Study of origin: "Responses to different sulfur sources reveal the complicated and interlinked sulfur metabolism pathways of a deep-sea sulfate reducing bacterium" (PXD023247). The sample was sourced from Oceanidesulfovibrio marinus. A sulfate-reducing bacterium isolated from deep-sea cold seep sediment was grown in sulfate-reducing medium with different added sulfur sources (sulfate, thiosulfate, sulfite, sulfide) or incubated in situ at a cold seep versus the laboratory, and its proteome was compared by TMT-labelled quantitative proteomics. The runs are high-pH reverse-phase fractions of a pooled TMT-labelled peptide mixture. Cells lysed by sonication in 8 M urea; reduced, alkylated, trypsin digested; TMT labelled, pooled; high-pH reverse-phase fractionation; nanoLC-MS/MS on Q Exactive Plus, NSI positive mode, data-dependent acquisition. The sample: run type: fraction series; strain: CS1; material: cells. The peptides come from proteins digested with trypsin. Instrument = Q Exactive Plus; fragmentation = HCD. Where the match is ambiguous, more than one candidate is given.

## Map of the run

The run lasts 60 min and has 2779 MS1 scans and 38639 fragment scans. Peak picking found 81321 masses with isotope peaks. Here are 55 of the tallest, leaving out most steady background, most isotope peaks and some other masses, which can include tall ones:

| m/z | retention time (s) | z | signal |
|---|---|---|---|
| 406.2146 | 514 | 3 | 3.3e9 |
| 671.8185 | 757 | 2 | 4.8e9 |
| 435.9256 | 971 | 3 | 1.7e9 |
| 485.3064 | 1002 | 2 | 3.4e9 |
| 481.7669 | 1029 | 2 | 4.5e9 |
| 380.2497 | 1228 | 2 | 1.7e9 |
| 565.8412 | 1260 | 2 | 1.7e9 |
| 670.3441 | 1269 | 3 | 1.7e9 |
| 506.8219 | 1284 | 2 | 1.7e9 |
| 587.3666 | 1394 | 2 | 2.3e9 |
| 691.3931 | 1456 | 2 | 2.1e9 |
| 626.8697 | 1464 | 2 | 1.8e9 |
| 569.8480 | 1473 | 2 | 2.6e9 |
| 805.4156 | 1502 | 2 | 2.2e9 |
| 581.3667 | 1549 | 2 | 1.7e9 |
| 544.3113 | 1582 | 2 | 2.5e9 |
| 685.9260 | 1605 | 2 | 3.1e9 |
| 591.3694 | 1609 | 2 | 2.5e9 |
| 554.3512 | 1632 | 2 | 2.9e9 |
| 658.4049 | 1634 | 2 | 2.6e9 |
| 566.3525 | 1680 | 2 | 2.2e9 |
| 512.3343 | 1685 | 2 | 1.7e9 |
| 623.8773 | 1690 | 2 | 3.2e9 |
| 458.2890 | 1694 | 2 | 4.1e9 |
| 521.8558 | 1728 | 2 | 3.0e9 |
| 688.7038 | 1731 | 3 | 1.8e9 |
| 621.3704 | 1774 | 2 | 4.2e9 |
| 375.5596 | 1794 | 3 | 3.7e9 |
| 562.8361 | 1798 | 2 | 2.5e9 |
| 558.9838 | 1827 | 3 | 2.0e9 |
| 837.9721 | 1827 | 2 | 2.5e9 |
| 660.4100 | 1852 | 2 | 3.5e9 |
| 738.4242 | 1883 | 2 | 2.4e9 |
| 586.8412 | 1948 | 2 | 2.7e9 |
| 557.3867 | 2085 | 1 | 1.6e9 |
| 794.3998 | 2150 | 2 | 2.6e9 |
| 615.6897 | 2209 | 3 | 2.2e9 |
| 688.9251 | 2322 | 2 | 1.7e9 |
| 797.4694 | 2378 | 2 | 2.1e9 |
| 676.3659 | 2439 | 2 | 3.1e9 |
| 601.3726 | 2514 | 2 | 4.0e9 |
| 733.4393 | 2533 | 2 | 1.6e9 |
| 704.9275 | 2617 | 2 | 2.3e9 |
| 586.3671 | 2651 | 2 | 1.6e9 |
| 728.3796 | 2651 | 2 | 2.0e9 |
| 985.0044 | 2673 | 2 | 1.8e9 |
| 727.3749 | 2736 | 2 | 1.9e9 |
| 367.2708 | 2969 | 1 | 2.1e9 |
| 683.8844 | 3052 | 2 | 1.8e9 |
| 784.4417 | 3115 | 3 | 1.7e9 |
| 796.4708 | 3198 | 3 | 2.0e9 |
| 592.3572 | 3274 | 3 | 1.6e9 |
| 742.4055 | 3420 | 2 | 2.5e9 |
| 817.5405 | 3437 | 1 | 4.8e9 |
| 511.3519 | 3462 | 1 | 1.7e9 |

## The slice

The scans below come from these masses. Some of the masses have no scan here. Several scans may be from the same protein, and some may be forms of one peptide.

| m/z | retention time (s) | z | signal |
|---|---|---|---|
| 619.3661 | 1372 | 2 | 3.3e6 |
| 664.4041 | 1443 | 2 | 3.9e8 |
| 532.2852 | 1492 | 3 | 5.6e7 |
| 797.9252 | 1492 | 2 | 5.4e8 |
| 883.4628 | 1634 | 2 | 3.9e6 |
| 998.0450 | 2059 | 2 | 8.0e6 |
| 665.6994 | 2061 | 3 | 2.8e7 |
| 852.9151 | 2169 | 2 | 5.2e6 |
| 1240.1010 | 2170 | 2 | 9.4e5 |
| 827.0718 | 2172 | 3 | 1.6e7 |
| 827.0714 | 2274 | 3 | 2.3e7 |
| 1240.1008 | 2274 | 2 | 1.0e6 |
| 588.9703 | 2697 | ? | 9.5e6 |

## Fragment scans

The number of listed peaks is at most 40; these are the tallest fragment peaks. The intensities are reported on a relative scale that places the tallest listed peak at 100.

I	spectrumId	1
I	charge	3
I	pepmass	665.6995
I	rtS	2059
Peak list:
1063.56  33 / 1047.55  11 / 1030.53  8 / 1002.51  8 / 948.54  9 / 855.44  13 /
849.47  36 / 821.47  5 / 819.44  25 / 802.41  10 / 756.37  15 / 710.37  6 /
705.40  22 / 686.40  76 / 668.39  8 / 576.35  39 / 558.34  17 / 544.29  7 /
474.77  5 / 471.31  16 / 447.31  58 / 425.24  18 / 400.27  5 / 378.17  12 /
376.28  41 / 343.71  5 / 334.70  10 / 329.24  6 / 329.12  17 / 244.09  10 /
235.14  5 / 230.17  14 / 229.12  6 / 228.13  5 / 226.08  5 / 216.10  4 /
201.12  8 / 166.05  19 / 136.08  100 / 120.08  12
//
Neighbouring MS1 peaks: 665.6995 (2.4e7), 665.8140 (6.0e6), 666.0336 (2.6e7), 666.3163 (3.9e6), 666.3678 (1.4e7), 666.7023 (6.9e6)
Fragment assignments: y1 at 376.28, y2 at 447.31, y3 at 576.35, y4 at 705.40, y5 at 819.44, y7 at 1047.55, b1 at 329.24, b2 at 400.27, b3 at 471.31, b4 at 558.34, b5 at 686.40, b6 at 849.47, b7 at 948.54, b8 at 1063.56, y5-17 at 802.41, y7-17 at 1030.53, y10-18(2+) at 710.37, b5-18 at 668.39, a6 at 821.47, int(DL-28) at 201.12, int(SQ) at 216.10, int(NE-18) at 226.08, int(LN) at 228.13, int(DL) at 229.12, int(NE) at 244.09, int(YVD) at 378.17, immonium Y at 136.08, whole tag at 230.17
Candidate peptides:
1) [TMT6plex]-VAASQYVDLNEEAK[TMT6plex] [confident]

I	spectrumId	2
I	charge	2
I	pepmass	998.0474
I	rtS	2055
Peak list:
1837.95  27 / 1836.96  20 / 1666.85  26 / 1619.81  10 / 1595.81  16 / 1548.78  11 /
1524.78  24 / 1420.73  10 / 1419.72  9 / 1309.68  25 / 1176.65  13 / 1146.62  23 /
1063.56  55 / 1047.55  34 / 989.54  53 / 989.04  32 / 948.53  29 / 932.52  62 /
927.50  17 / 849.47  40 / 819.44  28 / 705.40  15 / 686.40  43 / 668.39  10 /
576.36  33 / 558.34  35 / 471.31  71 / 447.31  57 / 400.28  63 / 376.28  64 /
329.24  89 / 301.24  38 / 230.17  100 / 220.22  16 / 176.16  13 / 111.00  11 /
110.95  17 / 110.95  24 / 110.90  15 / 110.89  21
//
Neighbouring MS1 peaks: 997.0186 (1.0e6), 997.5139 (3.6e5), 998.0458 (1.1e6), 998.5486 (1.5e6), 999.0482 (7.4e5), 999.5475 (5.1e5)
Same neutral mass as scan 1, in a different charge state and at about the same time. The peaks in common include scan 1's b7, b8, y1, y2, y3, y4, y5 and y7.
Fragment assignments: y1 at 376.28, y2 at 447.31, y3 at 576.36, y4 at 705.40, y5 at 819.44, y6 at 932.52, y7 at 1047.55, y8 at 1146.62, y9 at 1309.68, y11 at 1524.78, y12 at 1595.81, y13 at 1666.85, b1 at 329.24, b2 at 400.28, b3 at 471.31, b4 at 558.34, b5 at 686.40, b6 at 849.47, b7 at 948.53, b8 at 1063.56, b9 at 1176.65, b11 at 1419.72, b12 at 1548.78, b13 at 1619.81, b5-18 at 668.39, a1 at 301.24, parent-18(2+) at 989.04, parent-17(2+) at 989.54, whole tag at 230.17, b11 iso1 at 1420.73
Candidate peptides:
1) [TMT6plex]-VAASQYVDLNEEAK[TMT6plex] [confident]

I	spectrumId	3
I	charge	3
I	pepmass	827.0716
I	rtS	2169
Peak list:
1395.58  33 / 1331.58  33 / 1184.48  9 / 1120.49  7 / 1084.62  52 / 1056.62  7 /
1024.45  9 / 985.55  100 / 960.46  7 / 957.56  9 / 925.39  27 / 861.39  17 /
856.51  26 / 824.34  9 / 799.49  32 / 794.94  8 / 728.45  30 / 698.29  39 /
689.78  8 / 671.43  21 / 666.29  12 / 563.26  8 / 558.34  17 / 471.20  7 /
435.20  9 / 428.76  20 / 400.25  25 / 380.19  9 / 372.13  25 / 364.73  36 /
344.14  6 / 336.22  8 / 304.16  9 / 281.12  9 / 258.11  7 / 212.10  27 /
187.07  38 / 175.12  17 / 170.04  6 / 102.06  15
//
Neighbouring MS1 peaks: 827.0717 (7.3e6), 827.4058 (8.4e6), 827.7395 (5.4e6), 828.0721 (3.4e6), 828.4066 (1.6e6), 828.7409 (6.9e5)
Fragment assignments: y1 at 175.12, y2 at 304.16, y3 at 435.20, y4 at 563.26, y6 at 824.34, y7 at 925.39, y8 at 1024.45, y9 at 1184.48, y11 at 1395.58, y11(2+) at 698.29, b3 at 558.34, b4 at 671.43, b5 at 728.45, b6 at 799.49, b7 at 856.51, b8 at 985.55, b9 at 1084.62, y7-64 at 861.39, y8-64 at 960.46, y9-64 at 1120.49, y11-64 at 1331.58, y11-64(2+) at 666.29, y11-17(2+) at 689.78, a8 at 957.56, a9 at 1056.62, int(GE) at 187.07, int(PN) at 212.10, int(AGE) at 258.11, int(PNC[Carbamidomethyl]) at 372.13, int(VPNC[Carbamidomethyl]) at 471.20, immonium E at 102.06
Candidate peptides:
1) [TMT6plex]-LTNLGAGEVPNC[Carbamidomethyl]VTNM[Oxidation]QMER [confident]

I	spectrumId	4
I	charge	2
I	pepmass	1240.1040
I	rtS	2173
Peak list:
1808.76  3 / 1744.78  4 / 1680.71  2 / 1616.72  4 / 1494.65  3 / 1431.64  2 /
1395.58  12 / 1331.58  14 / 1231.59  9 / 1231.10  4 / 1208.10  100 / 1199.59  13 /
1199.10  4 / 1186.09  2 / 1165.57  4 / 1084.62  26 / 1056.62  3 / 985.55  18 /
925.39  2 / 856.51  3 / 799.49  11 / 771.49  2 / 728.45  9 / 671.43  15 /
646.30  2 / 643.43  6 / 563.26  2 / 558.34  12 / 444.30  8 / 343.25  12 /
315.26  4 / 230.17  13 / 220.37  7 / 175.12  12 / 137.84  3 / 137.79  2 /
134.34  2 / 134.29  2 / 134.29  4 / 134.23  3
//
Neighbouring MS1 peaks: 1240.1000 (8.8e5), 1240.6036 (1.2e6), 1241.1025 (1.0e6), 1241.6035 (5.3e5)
The same neutral mass as scan 3, at another charge and at about the same time. Shared peaks include scan 3's b6, b7, b8, b9, y1, y4, y7 and y11.
Fragment assignments: y1 at 175.12, y4 at 563.26, y7 at 925.39, y11 at 1395.58, y12 at 1494.65, y14 at 1680.71, y16 at 1808.76, b1 at 343.25, b2 at 444.30, b3 at 558.34, b4 at 671.43, b5 at 728.45, b6 at 799.49, b7 at 856.51, b8 at 985.55, b9 at 1084.62, y5-64 at 646.30, y11-64 at 1331.58, y14-64 at 1616.72, y16-64 at 1744.78, a1 at 315.26, a4 at 643.43, a6 at 771.49, a9 at 1056.62, parent-64(2+) at 1208.10, parent-18(2+) at 1231.10, parent-17(2+) at 1231.59, whole tag at 230.17
Candidate peptides:
1) [TMT6plex]-LTNLGAGEVPNC[Carbamidomethyl]VTNM[Oxidation]QMER [probable]
2) [TMT6plex]-LTNLGAGEVPNC[Carbamidomethyl]VTNMQM[Oxidation]ER [unlikely]
The site of the modification is ambiguous.

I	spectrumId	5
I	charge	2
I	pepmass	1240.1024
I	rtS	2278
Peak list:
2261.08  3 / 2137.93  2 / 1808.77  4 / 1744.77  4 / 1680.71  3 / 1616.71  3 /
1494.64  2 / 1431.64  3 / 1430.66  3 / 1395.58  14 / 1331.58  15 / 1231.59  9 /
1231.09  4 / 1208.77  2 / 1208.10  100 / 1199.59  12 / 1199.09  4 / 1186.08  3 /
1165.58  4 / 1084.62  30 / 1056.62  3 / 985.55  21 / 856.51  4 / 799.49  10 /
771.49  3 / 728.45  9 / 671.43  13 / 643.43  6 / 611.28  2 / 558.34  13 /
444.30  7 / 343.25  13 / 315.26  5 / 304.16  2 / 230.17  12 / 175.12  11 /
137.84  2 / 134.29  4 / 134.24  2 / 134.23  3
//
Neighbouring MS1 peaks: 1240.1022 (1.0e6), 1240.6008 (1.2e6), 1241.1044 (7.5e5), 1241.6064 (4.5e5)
The same neutral mass as scan 3, in a different charge state, but 2 min later. The peaks in common include that scan's b5, b6, b7, b8, b9, y1, y2 and y11.
Fragment assignments: y1 at 175.12, y2 at 304.16, y11 at 1395.58, y12 at 1494.64, y14 at 1680.71, y16 at 1808.77, b1 at 343.25, b2 at 444.30, b3 at 558.34, b4 at 671.43, b5 at 728.45, b6 at 799.49, b7 at 856.51, b8 at 985.55, b9 at 1084.62, y11-64 at 1331.58, y12-64 at 1430.66, y14-64 at 1616.71, y16-64 at 1744.77, a1 at 315.26, a4 at 643.43, a6 at 771.49, a9 at 1056.62, parent-64(2+) at 1208.10, parent-18(2+) at 1231.09, parent-17(2+) at 1231.59, whole tag at 230.17
Candidate peptides:
1) [TMT6plex]-LTNLGAGEVPNC[Carbamidomethyl]VTNM[Oxidation]QMER [possible]
2) [TMT6plex]-LTNLGAGEVPNC[Carbamidomethyl]VTNMQM[Oxidation]ER [possible]
The site of the modification is ambiguous.

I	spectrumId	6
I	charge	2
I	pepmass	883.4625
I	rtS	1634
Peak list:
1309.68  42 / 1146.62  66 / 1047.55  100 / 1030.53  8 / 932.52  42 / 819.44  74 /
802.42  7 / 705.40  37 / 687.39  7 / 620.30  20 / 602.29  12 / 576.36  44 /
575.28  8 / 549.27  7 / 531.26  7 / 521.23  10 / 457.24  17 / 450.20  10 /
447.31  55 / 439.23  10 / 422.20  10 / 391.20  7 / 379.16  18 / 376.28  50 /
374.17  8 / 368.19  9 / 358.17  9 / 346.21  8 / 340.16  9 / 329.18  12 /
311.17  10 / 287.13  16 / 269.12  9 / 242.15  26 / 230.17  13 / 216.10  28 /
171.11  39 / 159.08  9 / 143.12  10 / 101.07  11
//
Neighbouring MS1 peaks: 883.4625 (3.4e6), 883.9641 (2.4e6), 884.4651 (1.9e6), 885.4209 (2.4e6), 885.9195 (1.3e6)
Against scan 1, the neutral mass is about 229.17 Da lighter. The peaks in common include scan 1's y1, y2, y3, y4, y5 and y7. Moved by the same mass: scan 1's b2 to 171.11, b3 to 242.15, b4 to 329.18, b5 to 457.24, b6 to 620.30.
Fragment assignments: y1 at 376.28, y2 at 447.31, y3 at 576.36, y4 at 705.40, y5 at 819.44, y6 at 932.52, y7 at 1047.55, y8 at 1146.62, y9 at 1309.68, b2 at 171.11, b3 at 242.15, b4 at 329.18, b5 at 457.24, b6 at 620.30, y4-18 at 687.39, y5-17 at 802.42, y7-17 at 1030.53, b4-18 at 311.17, b5-18 at 439.23, b6-18 at 602.29, a2 at 143.12, int(AS) at 159.08, int(SQ) at 216.10, int(ASQ-18) at 269.12, int(ASQ) at 287.13, int(AASQ) at 358.17, int(SQY) at 379.16, int(QYV) at 391.20, int(ASQY) at 450.20, immonium Q at 101.07, whole tag at 230.17
Candidate peptides:
1) VAASQYVDLNEEAK[TMT6plex] [confident]

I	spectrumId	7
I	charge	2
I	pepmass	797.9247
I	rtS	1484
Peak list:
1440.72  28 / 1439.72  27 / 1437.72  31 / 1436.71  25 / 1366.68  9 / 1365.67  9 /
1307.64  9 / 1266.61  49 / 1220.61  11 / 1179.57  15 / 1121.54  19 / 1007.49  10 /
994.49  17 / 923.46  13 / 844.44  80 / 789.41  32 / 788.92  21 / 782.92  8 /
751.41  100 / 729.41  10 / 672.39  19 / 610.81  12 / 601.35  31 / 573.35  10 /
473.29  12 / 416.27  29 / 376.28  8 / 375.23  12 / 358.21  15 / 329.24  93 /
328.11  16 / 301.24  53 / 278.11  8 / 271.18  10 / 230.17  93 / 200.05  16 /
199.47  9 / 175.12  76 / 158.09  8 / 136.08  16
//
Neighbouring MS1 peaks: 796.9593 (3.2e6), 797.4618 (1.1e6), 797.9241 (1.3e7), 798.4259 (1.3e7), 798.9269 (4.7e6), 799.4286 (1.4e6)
Fragment assignments: y1 at 175.12, y3 at 375.23, y6 at 751.41, y8 at 923.46, y9 at 994.49, y11 at 1179.57, y12 at 1266.61, b1 at 329.24, b2 at 416.27, b3 at 473.29, b4 at 601.35, b5 at 672.39, b6 at 729.41, b7 at 844.44, b8 at 1007.49, b9 at 1121.54, b10 at 1220.61, b11 at 1307.64, y1-17 at 158.09, y2-17 at 271.18, y3-17 at 358.21, a1 at 301.24, a4 at 573.35, parent-18(2+) at 788.92, parent-17(2+) at 789.41, int(YN) at 278.11, immonium Y at 136.08, whole tag at 230.17
Candidate peptides:
1) [TMT6plex]-VSGQAGDYNVSIR [confident]

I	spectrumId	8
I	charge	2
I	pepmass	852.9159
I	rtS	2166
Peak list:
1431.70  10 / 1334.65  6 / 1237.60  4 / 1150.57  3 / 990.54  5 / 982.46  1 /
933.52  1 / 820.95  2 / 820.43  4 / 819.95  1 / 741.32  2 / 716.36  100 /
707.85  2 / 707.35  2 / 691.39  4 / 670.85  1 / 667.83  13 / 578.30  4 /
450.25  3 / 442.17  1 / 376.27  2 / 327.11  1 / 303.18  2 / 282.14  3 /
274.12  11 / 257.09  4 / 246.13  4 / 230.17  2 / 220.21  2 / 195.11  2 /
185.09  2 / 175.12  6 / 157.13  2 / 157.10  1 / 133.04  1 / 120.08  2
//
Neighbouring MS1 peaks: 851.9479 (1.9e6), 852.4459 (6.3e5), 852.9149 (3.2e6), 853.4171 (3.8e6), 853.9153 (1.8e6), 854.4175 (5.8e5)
Fragment assignments: y1 at 175.12, y2 at 303.18, y3 at 450.25, y4 at 578.30, y5 at 691.39, y6 at 820.43, y7 at 933.52, y8 at 990.54, y9 at 1150.57, y10 at 1237.60, y11 at 1334.65, y11(2+) at 667.83, y12 at 1431.70, y12(2+) at 716.36, b2 at 274.12, y12-18(2+) at 707.35, y12-17(2+) at 707.85, a2 at 246.13, int(PS-28) at 157.10, int(PS) at 185.09, int(PP) at 195.11, int(PPS) at 282.14, int(C[Carbamidomethyl]PPS) at 442.17, immonium F at 120.08, immonium C(cam) at 133.04
Candidate peptides:
1) LC[Carbamidomethyl]PPSC[Carbamidomethyl]GLEIQFQR [confident]

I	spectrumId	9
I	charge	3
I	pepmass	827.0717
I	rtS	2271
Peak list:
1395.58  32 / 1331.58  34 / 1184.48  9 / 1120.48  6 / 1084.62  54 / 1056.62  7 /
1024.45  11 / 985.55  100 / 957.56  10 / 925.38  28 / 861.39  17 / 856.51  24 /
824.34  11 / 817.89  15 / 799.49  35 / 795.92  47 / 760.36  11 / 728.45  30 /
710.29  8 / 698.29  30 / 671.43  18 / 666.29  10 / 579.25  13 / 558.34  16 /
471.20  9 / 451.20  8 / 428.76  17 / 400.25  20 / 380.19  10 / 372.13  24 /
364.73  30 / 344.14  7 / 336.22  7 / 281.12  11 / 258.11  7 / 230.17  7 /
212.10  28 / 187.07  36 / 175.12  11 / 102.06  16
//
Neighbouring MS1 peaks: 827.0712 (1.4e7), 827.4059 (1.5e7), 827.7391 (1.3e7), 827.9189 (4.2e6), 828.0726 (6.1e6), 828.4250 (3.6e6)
Same neutral mass as scan 4, at another charge, but 2 min later. A modification may sit on another residue here, which would move the fragments between the two sites. Shared peaks include that scan's b5, b6, b7, b8, b9, y1, y7 and y11.
Fragment assignments: y1 at 175.12, y3 at 451.20, y4 at 579.25, y5 at 710.29, y6 at 824.34, y7 at 925.38, y8 at 1024.45, y9 at 1184.48, y11 at 1395.58, y11(2+) at 698.29, b3 at 558.34, b4 at 671.43, b5 at 728.45, b6 at 799.49, b7 at 856.51, b8 at 985.55, b9 at 1084.62, y4-18(2+) at 281.12, y7-64 at 861.39, y9-64 at 1120.48, y11-64 at 1331.58, y11-64(2+) at 666.29, a8 at 957.56, a9 at 1056.62, int(GE) at 187.07, int(PN) at 212.10, int(AGE) at 258.11, int(PNC[Carbamidomethyl]) at 372.13, int(VPNC[Carbamidomethyl]) at 471.20, immonium E at 102.06, whole tag at 230.17
Candidate peptides:
1) [TMT6plex]-LTNLGAGEVPNC[Carbamidomethyl]VTNMQM[Oxidation]ER [confident]

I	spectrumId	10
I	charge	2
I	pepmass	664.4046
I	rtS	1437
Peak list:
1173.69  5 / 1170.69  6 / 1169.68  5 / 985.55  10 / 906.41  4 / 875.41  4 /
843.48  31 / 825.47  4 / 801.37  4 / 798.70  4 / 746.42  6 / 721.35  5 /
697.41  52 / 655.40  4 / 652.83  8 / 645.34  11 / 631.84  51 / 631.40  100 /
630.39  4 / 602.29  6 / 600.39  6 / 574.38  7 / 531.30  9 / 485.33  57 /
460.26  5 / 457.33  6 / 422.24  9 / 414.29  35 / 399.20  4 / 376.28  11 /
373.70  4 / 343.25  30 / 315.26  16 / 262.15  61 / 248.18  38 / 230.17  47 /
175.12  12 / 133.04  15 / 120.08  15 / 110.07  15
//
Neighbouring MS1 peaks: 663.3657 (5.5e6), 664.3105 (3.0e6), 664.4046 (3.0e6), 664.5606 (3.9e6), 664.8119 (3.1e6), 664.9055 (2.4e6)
Fragment assignments: y1 at 376.28, y3 at 574.38, y4 at 631.40, y5 at 746.42, y6 at 843.48, y6(2+) at 422.24, y8 at 985.55, b1 at 343.25, b2 at 414.29, b3 at 485.33, b5 at 697.41, y6-18 at 825.47, a1 at 315.26, a3 at 457.33, whole tag at 230.17
Candidate peptides:
1) [TMT6plex]-IAAPN[Deamidated]GPTK[TMT6plex] [confident]

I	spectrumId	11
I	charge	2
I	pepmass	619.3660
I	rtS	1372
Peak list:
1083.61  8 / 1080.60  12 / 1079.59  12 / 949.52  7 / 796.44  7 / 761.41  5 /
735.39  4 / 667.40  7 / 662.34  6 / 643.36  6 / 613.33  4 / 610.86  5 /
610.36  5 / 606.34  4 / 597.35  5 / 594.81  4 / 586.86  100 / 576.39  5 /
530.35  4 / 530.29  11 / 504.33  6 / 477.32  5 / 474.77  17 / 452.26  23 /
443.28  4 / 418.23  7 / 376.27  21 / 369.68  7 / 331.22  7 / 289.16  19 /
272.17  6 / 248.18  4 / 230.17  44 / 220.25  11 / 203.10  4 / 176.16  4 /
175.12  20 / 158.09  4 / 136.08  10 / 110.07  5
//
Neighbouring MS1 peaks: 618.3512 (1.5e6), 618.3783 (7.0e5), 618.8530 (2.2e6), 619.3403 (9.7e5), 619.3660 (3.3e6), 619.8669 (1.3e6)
Fragment assignments: y1 at 376.27, y2 at 477.32, y3 at 576.39, b1 at 331.22, b4 at 662.34, b5 at 761.41, parent-18(2+) at 610.36, whole tag at 230.17, parent-18(2+) iso1 at 610.86
Candidate peptides:
1) [TMT6plex]-TMAEVTK[TMT6plex] [possible]

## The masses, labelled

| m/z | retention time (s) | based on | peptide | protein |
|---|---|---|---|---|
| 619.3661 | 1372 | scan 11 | [TMT6plex]-TMAEVTK[TMT6plex] (only a guess) | CoB--CoM heterodisulfide reductase iron-sulfur subunit A family protein (A0A6P1ZKR0), if the peptide is right |
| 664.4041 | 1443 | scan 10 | [TMT6plex]-IAAPN[Deamidated]GPTK[TMT6plex] | CoB--CoM heterodisulfide reductase iron-sulfur subunit A family protein (A0A6P1ZKR0) |
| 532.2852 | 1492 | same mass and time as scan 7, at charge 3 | [TMT6plex]-VSGQAGDYNVSIR | CoB--CoM heterodisulfide reductase iron-sulfur subunit A family protein (A0A6P1ZKR0) |
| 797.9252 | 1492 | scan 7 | [TMT6plex]-VSGQAGDYNVSIR | CoB--CoM heterodisulfide reductase iron-sulfur subunit A family protein (A0A6P1ZKR0) |
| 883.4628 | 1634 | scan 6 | VAASQYVDLNEEAK[TMT6plex] | CoB--CoM heterodisulfide reductase iron-sulfur subunit A family protein (A0A6P1ZKR0) |
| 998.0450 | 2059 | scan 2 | [TMT6plex]-VAASQYVDLNEEAK[TMT6plex] | CoB--CoM heterodisulfide reductase iron-sulfur subunit A family protein (A0A6P1ZKR0) |
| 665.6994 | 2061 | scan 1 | [TMT6plex]-VAASQYVDLNEEAK[TMT6plex] | CoB--CoM heterodisulfide reductase iron-sulfur subunit A family protein (A0A6P1ZKR0) |
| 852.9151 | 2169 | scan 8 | LC[Carbamidomethyl]PPSC[Carbamidomethyl]GLEIQFQR | CoB--CoM heterodisulfide reductase iron-sulfur subunit A family protein (A0A6P1ZKR0) |
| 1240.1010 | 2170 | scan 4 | [TMT6plex]-LTNLGAGEVPNC[Carbamidomethyl]VTNM[Oxidation]QMER (site uncertain) | CoB--CoM heterodisulfide reductase iron-sulfur subunit A family protein (A0A6P1ZKR0) |
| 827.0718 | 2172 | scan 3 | [TMT6plex]-LTNLGAGEVPNC[Carbamidomethyl]VTNM[Oxidation]QMER | CoB--CoM heterodisulfide reductase iron-sulfur subunit A family protein (A0A6P1ZKR0) |
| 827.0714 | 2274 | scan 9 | [TMT6plex]-LTNLGAGEVPNC[Carbamidomethyl]VTNMQM[Oxidation]ER | CoB--CoM heterodisulfide reductase iron-sulfur subunit A family protein (A0A6P1ZKR0) |
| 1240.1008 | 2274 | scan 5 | [TMT6plex]-LTNLGAGEVPNC[Carbamidomethyl]VTNM[Oxidation]QMER (site uncertain) | CoB--CoM heterodisulfide reductase iron-sulfur subunit A family protein (A0A6P1ZKR0) |
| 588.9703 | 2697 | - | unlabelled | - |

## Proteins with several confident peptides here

- Scans 1, 2, 3, 4, 5, 6, 7, 8, 9 and 10: 5 peptides of CoB--CoM heterodisulfide reductase iron-sulfur subunit A family protein (DQK91_00235, A0A6P1ZKR0). These scans cover residues 51-64, 82-94, 159-172 and 195-223 of its 411 residues. Scan 11 may belong here too.